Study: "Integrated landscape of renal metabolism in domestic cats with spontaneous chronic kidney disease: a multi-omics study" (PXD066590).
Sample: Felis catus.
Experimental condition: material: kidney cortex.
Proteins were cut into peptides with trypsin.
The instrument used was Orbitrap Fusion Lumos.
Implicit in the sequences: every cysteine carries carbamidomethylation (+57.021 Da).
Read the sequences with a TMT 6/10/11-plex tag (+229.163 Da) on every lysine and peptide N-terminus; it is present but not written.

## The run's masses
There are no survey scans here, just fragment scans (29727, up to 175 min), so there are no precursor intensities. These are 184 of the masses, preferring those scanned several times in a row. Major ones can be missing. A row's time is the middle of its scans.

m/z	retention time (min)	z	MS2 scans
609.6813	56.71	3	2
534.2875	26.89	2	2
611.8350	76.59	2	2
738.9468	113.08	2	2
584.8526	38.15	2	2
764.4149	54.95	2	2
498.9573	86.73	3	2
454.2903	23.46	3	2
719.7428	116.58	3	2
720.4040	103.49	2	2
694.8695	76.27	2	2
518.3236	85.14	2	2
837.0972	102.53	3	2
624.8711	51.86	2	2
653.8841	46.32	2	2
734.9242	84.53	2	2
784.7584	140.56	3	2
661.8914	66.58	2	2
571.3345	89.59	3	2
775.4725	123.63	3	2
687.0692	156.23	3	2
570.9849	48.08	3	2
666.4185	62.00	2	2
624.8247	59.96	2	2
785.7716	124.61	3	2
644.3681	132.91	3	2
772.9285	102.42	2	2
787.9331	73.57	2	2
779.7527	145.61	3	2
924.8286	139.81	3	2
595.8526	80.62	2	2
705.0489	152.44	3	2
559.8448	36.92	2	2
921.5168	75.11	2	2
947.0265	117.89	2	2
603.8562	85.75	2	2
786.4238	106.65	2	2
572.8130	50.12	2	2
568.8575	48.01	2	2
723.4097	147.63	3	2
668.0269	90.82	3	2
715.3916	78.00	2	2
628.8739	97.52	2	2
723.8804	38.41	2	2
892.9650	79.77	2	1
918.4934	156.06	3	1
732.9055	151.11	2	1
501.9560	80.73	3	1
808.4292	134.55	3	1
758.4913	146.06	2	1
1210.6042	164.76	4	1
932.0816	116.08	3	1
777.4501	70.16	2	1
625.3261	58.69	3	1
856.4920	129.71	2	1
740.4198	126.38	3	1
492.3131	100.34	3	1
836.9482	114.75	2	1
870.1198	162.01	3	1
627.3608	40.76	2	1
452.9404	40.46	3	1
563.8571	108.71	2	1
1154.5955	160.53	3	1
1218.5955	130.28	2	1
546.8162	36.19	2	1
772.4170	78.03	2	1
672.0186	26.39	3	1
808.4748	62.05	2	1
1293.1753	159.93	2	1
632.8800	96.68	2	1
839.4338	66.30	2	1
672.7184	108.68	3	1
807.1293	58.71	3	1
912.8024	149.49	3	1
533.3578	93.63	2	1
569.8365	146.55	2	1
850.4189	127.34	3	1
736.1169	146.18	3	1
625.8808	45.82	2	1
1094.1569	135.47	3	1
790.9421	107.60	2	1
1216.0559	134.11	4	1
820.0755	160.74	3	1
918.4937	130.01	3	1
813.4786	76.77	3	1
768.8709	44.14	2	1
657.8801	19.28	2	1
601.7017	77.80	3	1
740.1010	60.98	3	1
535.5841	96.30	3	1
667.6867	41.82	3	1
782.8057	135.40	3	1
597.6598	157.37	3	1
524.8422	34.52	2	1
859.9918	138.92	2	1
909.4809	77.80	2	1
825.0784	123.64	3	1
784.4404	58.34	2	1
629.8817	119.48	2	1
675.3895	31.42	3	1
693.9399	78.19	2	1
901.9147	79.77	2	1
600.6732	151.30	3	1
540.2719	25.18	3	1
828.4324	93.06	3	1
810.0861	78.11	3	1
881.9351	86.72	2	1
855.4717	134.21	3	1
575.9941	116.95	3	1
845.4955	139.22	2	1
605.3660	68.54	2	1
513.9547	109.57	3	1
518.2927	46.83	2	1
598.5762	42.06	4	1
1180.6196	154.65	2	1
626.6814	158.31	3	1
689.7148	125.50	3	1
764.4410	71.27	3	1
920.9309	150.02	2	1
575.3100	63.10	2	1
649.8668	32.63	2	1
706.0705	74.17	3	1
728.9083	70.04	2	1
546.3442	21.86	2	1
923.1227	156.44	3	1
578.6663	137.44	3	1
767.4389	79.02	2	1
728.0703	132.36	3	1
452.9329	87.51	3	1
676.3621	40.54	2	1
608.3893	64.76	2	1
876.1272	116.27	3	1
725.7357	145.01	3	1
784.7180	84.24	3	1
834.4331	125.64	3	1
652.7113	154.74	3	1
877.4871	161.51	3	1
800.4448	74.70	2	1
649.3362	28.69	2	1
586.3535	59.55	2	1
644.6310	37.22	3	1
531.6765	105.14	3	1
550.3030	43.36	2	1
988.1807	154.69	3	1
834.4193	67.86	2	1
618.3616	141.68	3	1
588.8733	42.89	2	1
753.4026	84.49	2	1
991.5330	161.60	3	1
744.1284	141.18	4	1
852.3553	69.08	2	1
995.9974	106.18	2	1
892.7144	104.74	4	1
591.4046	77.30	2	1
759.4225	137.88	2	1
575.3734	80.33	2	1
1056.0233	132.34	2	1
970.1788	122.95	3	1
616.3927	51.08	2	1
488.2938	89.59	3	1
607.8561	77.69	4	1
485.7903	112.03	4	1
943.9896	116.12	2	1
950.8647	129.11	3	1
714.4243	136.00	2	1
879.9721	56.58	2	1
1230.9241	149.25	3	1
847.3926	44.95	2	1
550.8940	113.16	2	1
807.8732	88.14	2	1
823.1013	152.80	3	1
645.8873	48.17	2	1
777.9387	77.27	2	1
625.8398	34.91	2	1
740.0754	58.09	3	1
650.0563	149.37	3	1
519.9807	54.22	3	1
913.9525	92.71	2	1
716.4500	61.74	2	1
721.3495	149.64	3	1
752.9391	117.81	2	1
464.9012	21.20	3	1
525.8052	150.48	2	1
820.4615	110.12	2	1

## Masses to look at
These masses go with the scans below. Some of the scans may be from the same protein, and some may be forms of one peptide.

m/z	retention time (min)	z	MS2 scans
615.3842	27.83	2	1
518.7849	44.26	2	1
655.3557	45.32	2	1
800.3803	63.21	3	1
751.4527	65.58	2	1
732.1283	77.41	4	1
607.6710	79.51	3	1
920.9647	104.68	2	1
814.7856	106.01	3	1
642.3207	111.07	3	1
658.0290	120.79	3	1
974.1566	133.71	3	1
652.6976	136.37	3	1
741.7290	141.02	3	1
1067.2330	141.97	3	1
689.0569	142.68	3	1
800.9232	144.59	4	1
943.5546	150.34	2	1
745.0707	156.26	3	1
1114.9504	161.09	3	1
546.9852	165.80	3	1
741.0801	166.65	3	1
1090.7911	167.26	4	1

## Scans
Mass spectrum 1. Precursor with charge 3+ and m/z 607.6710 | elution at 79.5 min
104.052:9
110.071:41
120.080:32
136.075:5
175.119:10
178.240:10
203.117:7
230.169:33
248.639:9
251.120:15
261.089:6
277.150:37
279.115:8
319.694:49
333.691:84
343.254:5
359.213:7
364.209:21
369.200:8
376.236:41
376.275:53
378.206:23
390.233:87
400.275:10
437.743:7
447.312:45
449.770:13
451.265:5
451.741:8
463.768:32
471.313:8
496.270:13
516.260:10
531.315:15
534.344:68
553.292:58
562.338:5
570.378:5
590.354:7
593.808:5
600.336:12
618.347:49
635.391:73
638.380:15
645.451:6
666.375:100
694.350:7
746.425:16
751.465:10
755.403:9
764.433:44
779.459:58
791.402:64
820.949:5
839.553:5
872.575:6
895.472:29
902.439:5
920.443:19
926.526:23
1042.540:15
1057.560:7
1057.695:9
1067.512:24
Proposed peptide: EHGLIFMETSAK
Conf.: near certain, 99%
Protein: RAB2A, member RAS oncogene family (ATP5MC3, A0ABI7WBV7)
Ions assigned: 104.052 = imm M, 110.071 = imm H, 120.080 = imm F, 230.169 = whole tag, 248.639 = b2^2, 251.120 = int(FM-CO), 261.089 = int(ME), 277.150 = b3^2, 279.115 = int(FM), 333.691 = b4^2, 359.213 = b1, 376.275 = y1, 390.233 = b5^2, 447.312 = y2, 463.768 = b6^2, 496.270 = b2, 534.344 = y3, 553.292 = b3, 593.808 = b8^2, 635.391 = y4, 638.380 = a4, 666.375 = b4, 746.425 = y5-H2O, 751.465 = a5, 764.433 = y5, 779.459 = b5, 895.472 = y6, 926.526 = b6, 1042.540 = y7, 1057.560 = b7
Likely co-fragmented peptide: VAMSHFEPNEYIR [z=3] - 175.119 = y1, 400.275 = b2, 451.265 = y3, 531.315 = b3, 618.347 = b4, 694.350 = y5, 755.403 = b5, 791.402 = y6, 920.443 = y7, 1067.512 = y8

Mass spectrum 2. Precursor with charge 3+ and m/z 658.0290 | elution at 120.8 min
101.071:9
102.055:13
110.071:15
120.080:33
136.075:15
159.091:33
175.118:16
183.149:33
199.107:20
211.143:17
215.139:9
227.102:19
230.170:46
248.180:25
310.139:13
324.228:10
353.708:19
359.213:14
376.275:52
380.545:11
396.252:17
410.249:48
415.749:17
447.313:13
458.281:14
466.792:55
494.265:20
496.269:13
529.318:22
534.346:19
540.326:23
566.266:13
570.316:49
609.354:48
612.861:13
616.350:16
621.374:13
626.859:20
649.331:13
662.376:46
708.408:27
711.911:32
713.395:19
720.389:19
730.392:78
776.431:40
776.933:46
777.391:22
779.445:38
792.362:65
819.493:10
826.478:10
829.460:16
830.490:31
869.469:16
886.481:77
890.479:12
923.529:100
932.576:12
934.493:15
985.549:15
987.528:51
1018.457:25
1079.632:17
Proposed peptide: EVASNVGVPLQDLM(ox)VR
Conf.: near certain, 99%
Protein: Aspartyl aminopeptidase (DNPEP, A0ABI7XXC0)
Ions assigned: 101.071 = imm Q, 102.055 = imm E, 175.118 = y1, 230.170 = whole tag, 359.213 = b1, 458.281 = b2, 494.265 = y8^2, 529.318 = b3, 616.350 = b4, 649.331 = y5, 713.395 = y6-CH4SO, 730.392 = b5, 777.391 = y6, 826.478 = y7-CH4SO, 829.460 = b6, 886.481 = b7, 890.479 = y7, 923.529 = y8-CH4SO, 985.549 = b8, 987.528 = y8

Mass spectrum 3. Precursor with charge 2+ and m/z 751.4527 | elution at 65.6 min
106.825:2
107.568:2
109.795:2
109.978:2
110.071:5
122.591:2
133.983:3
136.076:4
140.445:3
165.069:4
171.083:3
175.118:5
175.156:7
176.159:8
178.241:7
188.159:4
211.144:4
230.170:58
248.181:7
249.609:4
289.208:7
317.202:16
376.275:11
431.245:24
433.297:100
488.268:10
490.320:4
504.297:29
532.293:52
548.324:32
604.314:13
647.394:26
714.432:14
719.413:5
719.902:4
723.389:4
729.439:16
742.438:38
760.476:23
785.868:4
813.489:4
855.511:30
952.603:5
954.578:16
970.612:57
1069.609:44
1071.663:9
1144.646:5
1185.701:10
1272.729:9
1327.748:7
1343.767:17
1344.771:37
Proposed peptide: SNTPILVDGK
Conf.: near certain, 99%
Protein: Glucose-6-phosphate isomerase (GPI, A0ABI7XMM7)
Ions assigned: 211.144 = int(PI), 230.170 = whole tag, 289.208 = a1, 317.202 = b1, 376.275 = y1, 431.245 = b2, 433.297 = y2, 504.297 = a3, 532.293 = b3, 548.324 = y3, 647.394 = y4, 760.476 = y5, 855.511 = b6, 952.603 = y7-H2O, 954.578 = b7, 970.612 = y7, 1069.609 = b8, 1071.663 = y8, 1185.701 = y9

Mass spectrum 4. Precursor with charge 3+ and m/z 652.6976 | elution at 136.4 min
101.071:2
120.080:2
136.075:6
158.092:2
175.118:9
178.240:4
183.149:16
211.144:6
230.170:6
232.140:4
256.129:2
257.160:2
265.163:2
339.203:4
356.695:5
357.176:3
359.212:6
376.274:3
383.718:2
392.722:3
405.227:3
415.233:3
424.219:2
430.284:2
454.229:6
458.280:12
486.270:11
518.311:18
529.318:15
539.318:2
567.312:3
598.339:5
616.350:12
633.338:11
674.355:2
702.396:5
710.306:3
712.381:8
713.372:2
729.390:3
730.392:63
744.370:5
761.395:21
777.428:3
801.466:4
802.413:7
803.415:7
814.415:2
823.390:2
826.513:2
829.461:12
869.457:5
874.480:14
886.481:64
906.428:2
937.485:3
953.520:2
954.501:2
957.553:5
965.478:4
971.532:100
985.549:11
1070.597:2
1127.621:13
Compared with scan 2, the neutral mass is about 15.99 Da lighter. Recurring here: that scan's b2, b3, b4, b5, b6, b7, b8 and y1. Shifted by that mass, divided by the ion's charge: that scan's y5 to 633.338, y6 to 761.395, y7 to 874.480, y8 to 971.532, y8^2 to 486.270.
Proposed peptide: EVASNVGVPLQDLMVR
Conf.: near certain, 99%
Protein: Aspartyl aminopeptidase (DNPEP, A0ABI7XXC0)
Ions assigned: 101.071 = imm Q, 158.092 = y1-NH3, 175.118 = y1, 183.149 = int(PL-CO), 211.144 = int(PL), 230.170 = whole tag, 257.160 = y2-NH3, 339.203 = int(PLQ), 357.176 = int(LQD), 359.212 = b1, 405.227 = y3, 430.284 = a2, 454.229 = int(PLQD), 458.280 = b2, 486.270 = y8^2, 518.311 = y4, 529.318 = b3, 567.312 = int(PLQDL), 598.339 = b4-H2O, 616.350 = b4, 633.338 = y5, 702.396 = a5, 712.381 = b5-H2O, 713.372 = b5-NH3, 730.392 = b5, 744.370 = y6-NH3, 761.395 = y6, 801.466 = a6, 829.461 = b6, 869.457 = b7-NH3, 874.480 = y7, 886.481 = b7, 953.520 = y8-H2O, 954.501 = y8-NH3, 957.553 = a8, 971.532 = y8, 985.549 = b8, 1070.597 = y9, 1127.621 = y10

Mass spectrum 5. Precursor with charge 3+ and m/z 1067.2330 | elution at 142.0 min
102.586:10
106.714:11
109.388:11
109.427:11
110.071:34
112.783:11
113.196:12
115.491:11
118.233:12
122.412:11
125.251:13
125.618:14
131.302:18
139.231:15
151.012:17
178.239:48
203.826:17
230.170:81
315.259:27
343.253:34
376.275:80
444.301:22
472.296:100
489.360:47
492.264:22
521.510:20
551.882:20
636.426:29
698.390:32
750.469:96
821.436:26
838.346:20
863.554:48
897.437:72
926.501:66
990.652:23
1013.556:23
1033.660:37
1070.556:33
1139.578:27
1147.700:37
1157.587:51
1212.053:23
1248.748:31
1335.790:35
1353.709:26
Proposed peptide: IEPELDGSSPVTSHDASTNGLINFIK
Conf.: near certain, 99%
Protein: Glucose-6-phosphate isomerase (GPI, A0ABI7XMM7)
Ions assigned: 110.071 = imm H, 230.170 = whole tag, 315.259 = a1, 343.253 = b1, 376.275 = y1, 444.301 = a2, 472.296 = b2, 489.360 = y2, 636.426 = y3, 698.390 = b4, 750.469 = y4, 821.436 = y13-NH3^2, 863.554 = y5, 897.437 = b15^2, 926.501 = b6, 1033.660 = y7, 1070.556 = b8, 1139.578 = b9-H2O, 1147.700 = y8, 1157.587 = b9, 1248.748 = y9, 1335.790 = y10, 1353.709 = b11

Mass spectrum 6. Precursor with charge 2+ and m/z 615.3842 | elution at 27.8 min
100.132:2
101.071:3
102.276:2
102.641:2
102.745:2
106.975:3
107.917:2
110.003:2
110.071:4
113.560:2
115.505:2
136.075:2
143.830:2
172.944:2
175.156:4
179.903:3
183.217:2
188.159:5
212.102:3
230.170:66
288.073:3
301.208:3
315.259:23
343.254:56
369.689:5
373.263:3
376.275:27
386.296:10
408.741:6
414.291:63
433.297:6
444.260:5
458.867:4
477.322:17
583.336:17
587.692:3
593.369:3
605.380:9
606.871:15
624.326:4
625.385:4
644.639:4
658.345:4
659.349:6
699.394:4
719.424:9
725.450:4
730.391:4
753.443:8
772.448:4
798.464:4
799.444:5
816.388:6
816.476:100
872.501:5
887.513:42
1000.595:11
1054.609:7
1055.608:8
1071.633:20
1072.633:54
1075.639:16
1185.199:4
Proposed peptide: LAPNQTK
Conf.: near certain, 99%
Protein: Protein 4.1 (EPB41, A0ABI7ZZS3)
Ions assigned: 101.071 = imm Q, 212.102 = int(PN), 230.170 = whole tag, 315.259 = a1, 343.254 = b1, 376.275 = y1, 386.296 = a2, 408.741 = y5^2, 414.291 = b2, 444.260 = y6^2, 477.322 = y2, 605.380 = y3, 606.871 = parent-NH3^2, 625.385 = b4, 719.424 = y4, 725.450 = a5, 753.443 = b5, 798.464 = y5-H2O, 799.444 = y5-NH3, 816.476 = y5, 887.513 = y6

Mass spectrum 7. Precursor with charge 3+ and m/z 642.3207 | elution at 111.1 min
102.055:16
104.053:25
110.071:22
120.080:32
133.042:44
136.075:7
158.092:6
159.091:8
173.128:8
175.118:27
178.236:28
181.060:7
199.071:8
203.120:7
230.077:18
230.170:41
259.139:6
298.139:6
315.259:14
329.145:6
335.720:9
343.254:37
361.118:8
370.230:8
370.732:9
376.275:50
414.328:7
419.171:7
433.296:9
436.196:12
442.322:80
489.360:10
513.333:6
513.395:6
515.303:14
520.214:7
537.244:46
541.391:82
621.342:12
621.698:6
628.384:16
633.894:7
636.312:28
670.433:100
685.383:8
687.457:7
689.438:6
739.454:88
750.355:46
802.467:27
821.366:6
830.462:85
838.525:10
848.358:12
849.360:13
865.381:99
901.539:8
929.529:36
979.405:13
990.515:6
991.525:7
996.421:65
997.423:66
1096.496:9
Proposed peptide: none found

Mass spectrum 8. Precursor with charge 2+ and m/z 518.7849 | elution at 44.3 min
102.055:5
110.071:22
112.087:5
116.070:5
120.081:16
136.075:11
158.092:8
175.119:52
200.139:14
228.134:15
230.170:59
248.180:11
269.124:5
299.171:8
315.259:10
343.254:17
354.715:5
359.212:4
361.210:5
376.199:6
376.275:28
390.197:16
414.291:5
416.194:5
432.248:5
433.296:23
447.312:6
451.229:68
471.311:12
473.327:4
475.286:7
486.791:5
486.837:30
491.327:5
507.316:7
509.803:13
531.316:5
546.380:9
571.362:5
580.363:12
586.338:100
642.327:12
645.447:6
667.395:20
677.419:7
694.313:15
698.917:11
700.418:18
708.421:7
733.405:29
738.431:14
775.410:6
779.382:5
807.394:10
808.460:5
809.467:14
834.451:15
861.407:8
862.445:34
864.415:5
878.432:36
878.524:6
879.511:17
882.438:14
Proposed peptide: LAGFDER
Conf.: toss-up, 50%
Close rivals: LAGDFER (toss-up, 40%)
Protein: catechol O-methyltransferase (TOMT, A0ABI8A8M1), if the peptide is right
Ions assigned, assuming the first: 102.055 = imm E, 112.087 = imm R-NH3, 120.081 = imm F, 158.092 = y1-NH3, 175.119 = y1, 230.170 = whole tag, 315.259 = a1, 343.254 = b1, 414.291 = b2, 471.311 = b3, 694.313 = y6, 733.405 = b5, 834.451 = a6, 862.445 = b6
Likely co-fragmented peptide: AEPDHMVLGK [z=3] - 376.275 = y1, 433.296 = y2, 546.380 = y3, 642.327 = b4, 645.447 = y4, 779.382 = b5

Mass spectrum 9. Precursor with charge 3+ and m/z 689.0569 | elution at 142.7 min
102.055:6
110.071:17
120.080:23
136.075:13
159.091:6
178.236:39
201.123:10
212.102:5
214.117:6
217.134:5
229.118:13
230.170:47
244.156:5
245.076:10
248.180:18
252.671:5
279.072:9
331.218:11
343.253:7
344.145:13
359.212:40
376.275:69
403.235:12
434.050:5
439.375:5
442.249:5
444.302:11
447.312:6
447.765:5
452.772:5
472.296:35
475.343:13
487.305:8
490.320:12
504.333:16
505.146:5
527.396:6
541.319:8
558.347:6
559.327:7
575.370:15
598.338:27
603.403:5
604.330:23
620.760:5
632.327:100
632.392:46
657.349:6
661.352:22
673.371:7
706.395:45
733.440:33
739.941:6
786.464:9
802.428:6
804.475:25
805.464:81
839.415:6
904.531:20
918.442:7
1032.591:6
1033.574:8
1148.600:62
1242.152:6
Proposed peptide: IESFVVEDIATGAQK
Conf.: near certain, 99%
Protein: RNA helicase (DNAI3, A0ABI7X8E1)
Ions assigned: 102.055 = imm E, 120.080 = imm F, 201.123 = int(VE-CO), 229.118 = int(VE), 230.170 = whole tag, 244.156 = y2-NH3^2, 245.076 = int(ED), 252.671 = y2^2, 343.253 = b1, 344.145 = int(VED), 376.275 = y1, 444.302 = a2, 472.296 = b2, 487.305 = y2-NH3, 504.333 = y2, 541.319 = b3-H2O, 558.347 = y3-NH3, 559.327 = b3, 575.370 = y3, 632.392 = y4, 706.395 = b4, 733.440 = y5, 786.464 = y6-H2O, 804.475 = y6, 805.464 = b5, 904.531 = b6, 1032.591 = y8, 1033.574 = b7, 1148.600 = b8

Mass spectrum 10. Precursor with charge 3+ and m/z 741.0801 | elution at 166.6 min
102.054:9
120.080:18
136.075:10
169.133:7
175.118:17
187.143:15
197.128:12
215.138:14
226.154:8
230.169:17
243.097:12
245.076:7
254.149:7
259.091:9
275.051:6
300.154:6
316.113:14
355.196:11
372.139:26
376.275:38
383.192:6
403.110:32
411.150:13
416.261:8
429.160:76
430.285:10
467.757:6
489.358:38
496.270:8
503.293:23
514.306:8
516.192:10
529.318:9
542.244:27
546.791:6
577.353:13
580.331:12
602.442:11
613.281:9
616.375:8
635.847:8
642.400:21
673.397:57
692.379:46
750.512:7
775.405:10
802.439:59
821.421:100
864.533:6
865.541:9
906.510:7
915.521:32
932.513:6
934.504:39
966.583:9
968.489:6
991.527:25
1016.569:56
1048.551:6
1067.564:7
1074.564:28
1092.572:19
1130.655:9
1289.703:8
Proposed peptide: SIFDEIGTITLEGISQIR
Conf.: near certain, 99%
Protein: RNA helicase (DNAI3, A0ABI7X8E1)
Ions assigned: 102.054 = imm E, 120.080 = imm F, 175.118 = y1, 187.143 = int(TI-CO), 197.128 = int(TI-H2O), 215.138 = int(TI), 230.169 = whole tag, 245.076 = int(DE), 300.154 = int(EIG), 416.261 = y3, 430.285 = b2, 503.293 = y4, 577.353 = b3, 616.375 = y5, 635.847 = y12-NH3^2, 673.397 = y6, 692.379 = b4, 802.439 = y7, 821.421 = b5, 906.510 = a6, 915.521 = y8, 934.504 = b6, 991.527 = b7, 1016.569 = y9, 1074.564 = b8-H2O, 1092.572 = b8

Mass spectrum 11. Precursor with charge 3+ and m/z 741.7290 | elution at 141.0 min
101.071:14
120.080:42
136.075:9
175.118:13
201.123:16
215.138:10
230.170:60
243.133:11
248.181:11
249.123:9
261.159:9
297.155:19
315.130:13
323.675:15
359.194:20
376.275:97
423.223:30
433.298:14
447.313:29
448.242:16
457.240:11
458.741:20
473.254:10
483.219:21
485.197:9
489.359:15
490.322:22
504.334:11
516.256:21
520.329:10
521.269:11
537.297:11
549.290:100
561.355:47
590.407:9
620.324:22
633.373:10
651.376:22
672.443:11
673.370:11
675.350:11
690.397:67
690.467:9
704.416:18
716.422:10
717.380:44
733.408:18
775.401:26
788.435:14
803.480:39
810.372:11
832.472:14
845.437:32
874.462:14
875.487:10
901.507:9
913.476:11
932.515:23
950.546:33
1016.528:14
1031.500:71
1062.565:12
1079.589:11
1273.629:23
Proposed peptide: SMTPAQADLEFLENAK
Conf.: near certain, 99%
Protein: Protein 4.1 (EPB41, A0ABI7ZZS3)
Ions assigned: 101.071 = imm Q, 120.080 = imm F, 215.138 = int(LE-CO), 230.170 = whole tag, 243.133 = int(LE), 261.159 = int(FL), 297.155 = int(PAQ), 315.130 = int(QAD), 376.275 = y1, 447.313 = y2, 448.242 = b2, 483.219 = int(PAQAD), 549.290 = b3, 561.355 = y3, 673.370 = y4-NH3, 690.397 = y4, 717.380 = b5, 803.480 = y5, 845.437 = b6, 950.546 = y6, 1031.500 = b8, 1062.565 = y7-NH3, 1079.589 = y7, 1273.629 = b10

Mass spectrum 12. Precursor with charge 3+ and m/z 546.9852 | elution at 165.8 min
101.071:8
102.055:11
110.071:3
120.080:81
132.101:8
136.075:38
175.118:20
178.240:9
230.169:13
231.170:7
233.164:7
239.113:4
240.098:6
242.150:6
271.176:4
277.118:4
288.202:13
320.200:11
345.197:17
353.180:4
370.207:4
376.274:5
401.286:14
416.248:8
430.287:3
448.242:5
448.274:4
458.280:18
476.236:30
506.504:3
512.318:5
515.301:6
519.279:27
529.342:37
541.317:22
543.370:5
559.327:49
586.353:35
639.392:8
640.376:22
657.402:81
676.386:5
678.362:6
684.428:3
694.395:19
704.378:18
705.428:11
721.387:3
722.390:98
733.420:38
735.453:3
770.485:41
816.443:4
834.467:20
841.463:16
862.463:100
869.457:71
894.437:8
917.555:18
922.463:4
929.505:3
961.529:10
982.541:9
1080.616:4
Proposed peptide: DITYFIQQLLR
Conf.: near certain, 99%
Protein: Actin related protein 3 (ACTR3, A0ABI7YWM1)
Ions assigned: 101.071 = imm Q, 120.080 = imm F, 136.075 = imm Y, 175.118 = y1, 230.169 = whole tag, 242.150 = int(IQ), 271.176 = y2-NH3, 288.202 = y2, 345.197 = b1, 370.207 = int(IQQ), 401.286 = y3, 430.287 = a2, 458.280 = b2, 512.318 = y4-NH3, 529.342 = y4, 559.327 = b3, 640.376 = y5-NH3, 657.402 = y5, 694.395 = a4, 704.378 = b4-H2O, 722.390 = b4, 770.485 = y6, 841.463 = a5, 869.457 = b5, 917.555 = y7, 982.541 = b6, 1080.616 = y8

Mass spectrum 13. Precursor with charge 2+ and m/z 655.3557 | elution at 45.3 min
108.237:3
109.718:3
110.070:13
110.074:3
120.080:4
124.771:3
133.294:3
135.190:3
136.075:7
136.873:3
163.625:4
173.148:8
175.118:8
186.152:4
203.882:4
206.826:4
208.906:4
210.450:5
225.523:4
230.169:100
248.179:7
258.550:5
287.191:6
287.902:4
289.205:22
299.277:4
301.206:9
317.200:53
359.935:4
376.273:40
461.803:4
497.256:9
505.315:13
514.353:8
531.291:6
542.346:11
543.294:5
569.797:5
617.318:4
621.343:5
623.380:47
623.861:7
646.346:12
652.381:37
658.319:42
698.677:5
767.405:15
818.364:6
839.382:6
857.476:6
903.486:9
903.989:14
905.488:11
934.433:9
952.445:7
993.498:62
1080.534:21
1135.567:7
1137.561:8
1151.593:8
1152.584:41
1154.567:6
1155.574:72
Proposed peptide: SPEDFEK
Conf.: very likely, 95%
Protein: Glucose-6-phosphate isomerase (GPI, A0ABI7XMM7)
Ions assigned: 120.080 = imm F, 230.169 = whole tag, 289.205 = a1, 317.200 = b1, 376.273 = y1, 497.256 = y6^2, 505.315 = y2, 543.294 = b3, 646.346 = parent-H2O^2, 652.381 = y3, 658.319 = b4, 767.405 = y4, 934.433 = b6, 993.498 = y6

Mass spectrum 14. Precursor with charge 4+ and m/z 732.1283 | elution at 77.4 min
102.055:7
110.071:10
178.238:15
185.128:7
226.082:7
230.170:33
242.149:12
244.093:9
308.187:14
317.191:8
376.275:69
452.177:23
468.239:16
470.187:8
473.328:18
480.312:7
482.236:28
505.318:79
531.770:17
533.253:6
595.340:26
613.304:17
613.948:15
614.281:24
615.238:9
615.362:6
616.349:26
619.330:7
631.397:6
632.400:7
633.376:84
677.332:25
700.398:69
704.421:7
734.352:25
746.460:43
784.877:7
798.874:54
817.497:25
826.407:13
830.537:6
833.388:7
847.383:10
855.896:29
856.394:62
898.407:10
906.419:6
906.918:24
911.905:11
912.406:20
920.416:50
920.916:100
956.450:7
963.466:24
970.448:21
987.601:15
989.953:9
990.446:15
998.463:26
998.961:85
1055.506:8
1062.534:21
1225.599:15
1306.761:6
Proposed peptide: HIDCAHVYQNENEVGLAIQEK
Conf.: near certain, 99%
Protein: NADP-dependent oxidoreductase domain-containing protein (AKR1B1, A0ABI7WVV4)
Ions assigned: 102.055 = imm E, 110.071 = imm H, 185.128 = int(LA), 226.082 = int(NE-H2O), 230.170 = whole tag, 242.149 = int(IQ), 244.093 = int(NE), 308.187 = y3-H2O^2, 317.191 = y3^2, 376.275 = y1, 480.312 = b2, 482.236 = b6^2, 505.318 = y2, 531.770 = b7^2, 595.340 = b3, 613.304 = b8^2, 613.948 = b13^3, 614.281 = b13^3+i, 615.362 = y3-H2O, 616.349 = y3-NH3, 633.376 = y3, 677.332 = b9^2, 734.352 = b10^2, 746.460 = y4, 798.874 = b11^2, 817.497 = y5, 826.407 = b5, 847.383 = b12-NH3^2, 855.896 = b12^2, 911.905 = b13-NH3^2, 912.406 = b13-NH3^2+i, 920.416 = b13^2, 920.916 = b13^2+i, 963.466 = b6, 987.601 = y7, 989.953 = b15-NH3^2, 990.446 = b15-NH3^2+i, 998.463 = b15^2, 1062.534 = b7, 1225.599 = b8

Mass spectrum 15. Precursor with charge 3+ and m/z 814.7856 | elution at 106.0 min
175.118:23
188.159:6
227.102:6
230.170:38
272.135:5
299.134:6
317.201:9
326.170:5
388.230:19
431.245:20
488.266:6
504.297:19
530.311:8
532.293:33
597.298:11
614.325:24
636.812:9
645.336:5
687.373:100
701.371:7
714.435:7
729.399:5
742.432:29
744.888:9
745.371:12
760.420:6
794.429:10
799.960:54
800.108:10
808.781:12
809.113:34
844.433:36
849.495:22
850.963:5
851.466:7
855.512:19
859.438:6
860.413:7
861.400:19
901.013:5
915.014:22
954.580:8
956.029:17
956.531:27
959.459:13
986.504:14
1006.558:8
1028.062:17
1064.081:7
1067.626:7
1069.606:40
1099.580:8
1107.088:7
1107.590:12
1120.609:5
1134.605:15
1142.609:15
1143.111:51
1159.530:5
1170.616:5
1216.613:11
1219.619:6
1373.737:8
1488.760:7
Compared with scan 3, the neutral mass is about 940.44 Da heavier. Shared peaks include scan 3's b1, b2, b3, b6, b7 and b8. Moved by the same mass: scan 3's y2 to 1373.737 (y10 here), y3 to 1488.760 (y11 here).
Proposed peptide: SNTPILVDGKDVMPEVNR
Conf.: near certain, 99%
Protein: Glucose-6-phosphate isomerase (GPI, A0ABI7XMM7)
Ions assigned: 175.118 = y1, 227.102 = int(PE), 230.170 = whole tag, 272.135 = y2-NH3, 317.201 = b1, 326.170 = int(PEV), 388.230 = y3, 431.245 = b2, 504.297 = a3, 530.311 = int(DGK), 532.293 = b3, 597.298 = y5-NH3, 614.325 = y5, 645.336 = int(DGKD), 687.373 = y10^2, 714.435 = a5, 742.432 = b5, 744.888 = y11^2, 745.371 = y6, 799.960 = b11^2, 808.781 = parent-H2O^3, 809.113 = parent-NH3^3, 844.433 = y7, 849.495 = b12^2, 850.963 = y13^2, 851.466 = y13^2+i, 855.512 = b6, 915.014 = b13^2, 954.580 = b7, 956.029 = y15^2, 956.531 = y15^2+i, 959.459 = y8, 1006.558 = y16^2, 1028.062 = b15^2, 1069.606 = b8, 1373.737 = y10, 1488.760 = y11

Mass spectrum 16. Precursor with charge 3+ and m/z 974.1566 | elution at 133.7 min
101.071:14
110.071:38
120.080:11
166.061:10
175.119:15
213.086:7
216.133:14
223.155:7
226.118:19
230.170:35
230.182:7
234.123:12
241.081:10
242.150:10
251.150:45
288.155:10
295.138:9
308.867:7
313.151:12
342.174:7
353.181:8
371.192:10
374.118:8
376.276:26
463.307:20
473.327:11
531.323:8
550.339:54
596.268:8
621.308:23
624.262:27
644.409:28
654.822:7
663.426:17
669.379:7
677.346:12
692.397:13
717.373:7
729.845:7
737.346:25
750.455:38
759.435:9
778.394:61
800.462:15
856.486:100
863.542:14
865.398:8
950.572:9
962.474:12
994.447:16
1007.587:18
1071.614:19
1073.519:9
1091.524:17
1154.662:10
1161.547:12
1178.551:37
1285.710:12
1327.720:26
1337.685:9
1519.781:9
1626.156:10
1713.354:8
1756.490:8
Proposed peptide: SQMTTPSESPQSFEFGSLSISSK
Conf.: near certain, 99%
Protein: Protein 4.1 (EPB41, A0ABI7ZZS3)
Ions assigned: 101.071 = imm Q, 120.080 = imm F, 223.155 = y2-H2O^2, 230.170 = whole tag, 288.155 = int(SLS), 295.138 = int(SPQ-H2O), 313.151 = int(SPQ), 376.276 = y1, 463.307 = y2, 550.339 = y3, 663.426 = y4, 677.346 = b4, 750.455 = y5, 778.394 = b5, 863.542 = y6, 950.572 = y7, 962.474 = b7, 1007.587 = y8, 1073.519 = b8-H2O, 1091.524 = b8, 1154.662 = y9, 1178.551 = b9

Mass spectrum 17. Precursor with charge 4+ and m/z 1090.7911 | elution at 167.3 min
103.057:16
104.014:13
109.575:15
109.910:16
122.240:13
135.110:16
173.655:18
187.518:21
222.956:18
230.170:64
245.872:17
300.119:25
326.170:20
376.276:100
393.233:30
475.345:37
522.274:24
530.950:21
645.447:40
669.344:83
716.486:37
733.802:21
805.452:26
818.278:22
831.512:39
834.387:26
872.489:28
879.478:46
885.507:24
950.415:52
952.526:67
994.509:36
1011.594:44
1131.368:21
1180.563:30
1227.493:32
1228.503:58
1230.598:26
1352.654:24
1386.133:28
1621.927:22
Proposed peptide: EYFPLDGEGNVIPSDTNFVDTWEAMEELVDAGLVK isolated at M+2
Conf.: toss-up, 60%
Close rivals: EYFPLDGEGNVIPSDTN(deam)FVDTWEAMEELVDAGLVK isolated at M+1 (long shot, 15%); EYFPLDGEGN(deam)VIPSDTNFVDTWEAMEELVDAGLVK isolated at M+1 (long shot, 10%)
Protein: NADP-dependent oxidoreductase domain-containing protein (AKR1B1, A0ABI7WVV4)
Ions assigned, assuming the first: 230.170 = whole tag, 300.119 = int(PSD), 326.170 = int(PLD), 376.276 = y1, 475.345 = y2, 522.274 = b2, 645.447 = y4, 669.344 = b3, 716.486 = y5, 831.512 = y6, 879.478 = b5, 994.509 = b6, 1180.563 = b8

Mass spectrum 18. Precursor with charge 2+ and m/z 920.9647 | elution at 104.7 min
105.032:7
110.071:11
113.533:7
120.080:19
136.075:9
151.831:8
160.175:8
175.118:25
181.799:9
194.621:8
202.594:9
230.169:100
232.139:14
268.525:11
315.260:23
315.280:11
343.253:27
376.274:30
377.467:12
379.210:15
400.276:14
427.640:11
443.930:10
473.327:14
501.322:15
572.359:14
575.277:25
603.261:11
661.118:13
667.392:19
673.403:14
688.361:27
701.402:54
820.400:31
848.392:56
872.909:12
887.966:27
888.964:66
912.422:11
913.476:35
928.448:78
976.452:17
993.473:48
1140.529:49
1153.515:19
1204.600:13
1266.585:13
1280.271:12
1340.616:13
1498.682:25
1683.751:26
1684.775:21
Proposed peptide: IGTAEPDYGALYEGR
Conf.: near certain, 99%
Protein: 1-phosphatidylinositol 4,5-bisphosphate phosphodiesterase gamma (PLCG1, A0ABI7ZB57)
Ions assigned: 136.075 = imm Y, 175.118 = y1, 230.169 = whole tag, 232.139 = y2, 315.260 = a1, 343.253 = b1, 400.276 = b2, 473.327 = a3, 501.322 = b3, 572.359 = b4, 673.403 = a5, 701.402 = b5, 913.476 = b7, 928.448 = y8, 1140.529 = y10, 1204.600 = b10, 1340.616 = y12, 1498.682 = y14

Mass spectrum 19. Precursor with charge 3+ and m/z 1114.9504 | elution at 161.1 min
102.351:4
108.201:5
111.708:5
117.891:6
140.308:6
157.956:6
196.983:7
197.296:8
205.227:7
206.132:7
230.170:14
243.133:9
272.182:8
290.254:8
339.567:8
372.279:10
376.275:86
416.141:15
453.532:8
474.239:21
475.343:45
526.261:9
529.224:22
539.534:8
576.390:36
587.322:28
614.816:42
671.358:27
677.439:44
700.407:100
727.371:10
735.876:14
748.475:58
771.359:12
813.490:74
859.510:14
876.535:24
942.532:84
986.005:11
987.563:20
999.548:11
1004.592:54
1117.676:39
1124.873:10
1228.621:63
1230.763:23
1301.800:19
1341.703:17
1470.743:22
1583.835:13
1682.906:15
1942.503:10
Proposed peptide: DELILEGNDIELVSNSAALIQQATTVK
Conf.: near certain, 99%
Protein: Large ribosomal subunit protein uL6 (RPL9, A0ABI7YIU2)
Ions assigned: 230.170 = whole tag, 243.133 = int(EL), 376.275 = y1, 416.141 = int(EGND), 474.239 = b2, 475.343 = y2, 576.390 = y3, 587.322 = b3, 677.439 = y4, 700.407 = b4, 748.475 = y5, 813.490 = b5, 859.510 = y6-NH3, 876.535 = y6, 942.532 = b6, 987.563 = y7-NH3, 999.548 = b7, 1004.592 = y7, 1117.676 = y8, 1228.621 = b9, 1230.763 = y9, 1301.800 = y10, 1341.703 = b10, 1470.743 = b11, 1583.835 = b12, 1682.906 = b13

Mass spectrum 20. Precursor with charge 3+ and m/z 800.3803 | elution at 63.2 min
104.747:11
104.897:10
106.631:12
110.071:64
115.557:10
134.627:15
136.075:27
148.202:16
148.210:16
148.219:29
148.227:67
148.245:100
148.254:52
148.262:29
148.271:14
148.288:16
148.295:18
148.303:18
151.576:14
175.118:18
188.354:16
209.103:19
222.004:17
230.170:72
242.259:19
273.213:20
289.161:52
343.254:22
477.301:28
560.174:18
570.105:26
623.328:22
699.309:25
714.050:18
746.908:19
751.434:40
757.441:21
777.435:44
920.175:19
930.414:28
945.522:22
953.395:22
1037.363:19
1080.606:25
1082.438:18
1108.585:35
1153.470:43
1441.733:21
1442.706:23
Proposed peptide: MTTLTPAYHAESYSPDDNR isolated at M+1
Conf.: very likely, 90%
Protein: Glutamine-dependent NAD(+) synthetase (NADSYN1, A0ABI7W2E5)
Ions assigned: 110.071 = imm H, 136.075 = imm Y, 175.118 = y1, 230.170 = whole tag, 289.161 = y2, 623.328 = b9^2, 777.435 = b5, 945.522 = b7, 953.395 = y8, 1082.438 = y9, 1108.585 = b8, 1153.470 = y10

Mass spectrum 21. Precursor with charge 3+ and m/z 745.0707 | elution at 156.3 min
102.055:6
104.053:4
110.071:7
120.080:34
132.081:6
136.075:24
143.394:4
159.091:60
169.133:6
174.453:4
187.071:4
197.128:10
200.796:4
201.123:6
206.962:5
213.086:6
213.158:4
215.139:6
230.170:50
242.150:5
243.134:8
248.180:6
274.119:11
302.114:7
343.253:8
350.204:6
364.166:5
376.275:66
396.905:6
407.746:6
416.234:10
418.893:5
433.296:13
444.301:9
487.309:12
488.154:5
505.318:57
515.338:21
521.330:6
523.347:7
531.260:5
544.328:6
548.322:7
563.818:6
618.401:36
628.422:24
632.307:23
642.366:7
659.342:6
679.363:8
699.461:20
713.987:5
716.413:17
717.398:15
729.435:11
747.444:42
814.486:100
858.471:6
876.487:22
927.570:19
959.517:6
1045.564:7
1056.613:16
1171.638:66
Proposed peptide: LTALADLEDWEELEK
Conf.: near certain, 99%
Protein: Vacuolar protein sorting-associated protein 16 homolog (VPS16, A0ABI8A607)
Ions assigned: 102.055 = imm E, 159.091 = imm W, 187.071 = int(AD), 215.139 = int(LE-CO), 230.170 = whole tag, 243.134 = int(LE), 274.119 = int(DW-CO), 302.114 = int(DW), 343.253 = b1, 376.275 = y1, 444.301 = b2, 487.309 = y2-H2O, 505.318 = y2, 515.338 = b3, 618.401 = y3, 628.422 = b4, 699.461 = b5, 729.435 = y4-H2O, 747.444 = y4, 814.486 = b6, 858.471 = y5-H2O, 876.487 = y5, 927.570 = b7, 1056.613 = b8, 1171.638 = b9

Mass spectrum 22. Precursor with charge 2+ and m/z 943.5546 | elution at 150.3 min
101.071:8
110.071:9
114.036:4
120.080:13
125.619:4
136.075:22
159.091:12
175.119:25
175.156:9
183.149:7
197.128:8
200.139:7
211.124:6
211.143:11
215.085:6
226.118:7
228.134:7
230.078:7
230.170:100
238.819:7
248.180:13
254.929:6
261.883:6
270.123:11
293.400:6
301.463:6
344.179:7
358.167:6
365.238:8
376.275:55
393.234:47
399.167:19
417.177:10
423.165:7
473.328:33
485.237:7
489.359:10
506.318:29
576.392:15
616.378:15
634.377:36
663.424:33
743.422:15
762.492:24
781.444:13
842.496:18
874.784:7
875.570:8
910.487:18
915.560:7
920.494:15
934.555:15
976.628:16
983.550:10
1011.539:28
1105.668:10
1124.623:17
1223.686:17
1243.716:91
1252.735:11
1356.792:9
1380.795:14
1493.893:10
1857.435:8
Proposed peptide: YIQFETLVSSIK
Conf.: near certain, 99%
Protein: Flavin-containing monooxygenase (LOC101086441, A0ABI7WA93)
Ions assigned: 101.071 = imm Q, 120.080 = imm F, 136.075 = imm Y, 230.170 = whole tag, 344.179 = int(ETL), 365.238 = a1, 376.275 = y1, 393.234 = b1, 489.359 = y2, 506.318 = b2, 576.392 = y3, 634.377 = b3, 663.424 = y4, 762.492 = y5, 781.444 = b4, 875.570 = y6, 910.487 = b5, 934.555 = parent-H2O^2, 976.628 = y7, 1011.539 = b6, 1105.668 = y8, 1124.623 = b7, 1223.686 = b8, 1252.735 = y9, 1380.795 = y10

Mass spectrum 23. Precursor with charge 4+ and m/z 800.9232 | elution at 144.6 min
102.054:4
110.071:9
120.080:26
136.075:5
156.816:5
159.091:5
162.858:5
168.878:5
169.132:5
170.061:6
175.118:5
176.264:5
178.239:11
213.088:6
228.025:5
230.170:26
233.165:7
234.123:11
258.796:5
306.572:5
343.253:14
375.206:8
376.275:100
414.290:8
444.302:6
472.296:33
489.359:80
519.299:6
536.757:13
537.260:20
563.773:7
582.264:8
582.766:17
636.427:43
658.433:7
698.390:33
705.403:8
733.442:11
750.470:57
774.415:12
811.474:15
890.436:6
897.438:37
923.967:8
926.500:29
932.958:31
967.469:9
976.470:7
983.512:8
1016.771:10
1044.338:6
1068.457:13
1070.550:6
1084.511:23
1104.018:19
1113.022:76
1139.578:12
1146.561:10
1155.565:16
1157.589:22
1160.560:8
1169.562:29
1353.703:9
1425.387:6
Against scan 5, the neutral mass is about 0.99 Da heavier. The peaks in common include scan 5's b8, b9, b11, b15^2, y1, y2, y3 and y4.
Proposed peptide: IEPELDGSSPVTSHDASTN(deam)GLINFIK
Conf.: very likely, 95%
Protein: Glucose-6-phosphate isomerase (GPI, A0ABI7XMM7)
Ions assigned: 102.054 = imm E, 110.071 = imm H, 120.080 = imm F, 230.170 = whole tag, 343.253 = b1, 376.275 = y1, 444.302 = a2, 472.296 = b2, 489.359 = y2, 636.427 = y3, 698.390 = b4, 733.442 = y4-NH3, 750.470 = y4, 811.474 = b5, 897.438 = b15^2, 926.500 = b6, 932.958 = b16^2, 967.469 = b17-H2O^2, 976.470 = b17^2, 1070.550 = b8, 1084.511 = b19^2, 1104.018 = b20-H2O^2, 1113.022 = b20^2, 1139.578 = b9-H2O, 1157.589 = b9, 1160.560 = b21-H2O^2, 1169.562 = b21^2, 1353.703 = b11

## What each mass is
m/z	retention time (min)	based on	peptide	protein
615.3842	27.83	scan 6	LAPNQTK	EPB41
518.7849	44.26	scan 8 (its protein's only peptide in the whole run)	LAGFDER (only a guess)	TOMT, if the peptide is right (rests on one peptide)
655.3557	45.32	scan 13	SPEDFEK	GPI
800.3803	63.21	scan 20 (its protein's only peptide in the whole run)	MTTLTPAYHAESYSPDDNR isolated at M+1	NADSYN1 (rests on one peptide)
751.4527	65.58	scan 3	SNTPILVDGK	GPI
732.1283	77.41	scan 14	HIDCAHVYQNENEVGLAIQEK	AKR1B1
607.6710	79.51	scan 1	EHGLIFMETSAK	ATP5MC3
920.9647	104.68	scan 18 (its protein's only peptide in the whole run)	IGTAEPDYGALYEGR	PLCG1 (rests on one peptide)
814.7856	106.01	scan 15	SNTPILVDGKDVMPEVNR	GPI
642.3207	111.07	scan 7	not assigned	-
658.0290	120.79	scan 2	EVASNVGVPLQDLM(ox)VR	DNPEP
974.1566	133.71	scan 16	SQMTTPSESPQSFEFGSLSISSK	EPB41
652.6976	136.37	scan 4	EVASNVGVPLQDLMVR	DNPEP
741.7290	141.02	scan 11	SMTPAQADLEFLENAK	EPB41
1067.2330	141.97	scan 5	IEPELDGSSPVTSHDASTNGLINFIK	GPI
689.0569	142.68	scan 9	IESFVVEDIATGAQK	DNAI3
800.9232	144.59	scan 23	IEPELDGSSPVTSHDASTN(deam)GLINFIK	GPI
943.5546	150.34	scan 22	YIQFETLVSSIK	Flavin-containing monooxygenase (A0ABI7WA93)
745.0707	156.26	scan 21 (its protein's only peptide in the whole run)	LTALADLEDWEELEK	VPS16 (rests on one peptide)
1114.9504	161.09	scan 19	DELILEGNDIELVSNSAALIQQATTVK	RPL9
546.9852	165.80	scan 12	DITYFIQQLLR	ACTR3
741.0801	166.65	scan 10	SIFDEIGTITLEGISQIR	DNAI3
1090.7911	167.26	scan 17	EYFPLDGEGNVIPSDTNFVDTWEAMEELVDAGLVK isolated at M+2 (uncertain)	AKR1B1

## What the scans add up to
- Scans 3, 5, 13, 15 and 23: 4 peptides of Glucose-6-phosphate isomerase (GPI, A0ABI7XMM7). These scans cover residues 187-204, 535-541 and 605-630 of its 638 residues.
- Scans 6, 11 and 16: 3 peptides of Protein 4.1 (EPB41, A0ABI7ZZS3). These scans cover residues 356-362, 377-392 and 711-733 of its 960 residues.
- Scans 9 and 10: 2 peptides of RNA helicase (DNAI3, A0ABI7X8E1). These scans cover residues 442-459 and 848-862 of its 884 residues.
- Scans 14 and 17: 2 peptides of NADP-dependent oxidoreductase domain-containing protein (AKR1B1, A0ABI7WVV4). These scans cover residues 42-62 and 121-155 of its 316 residues.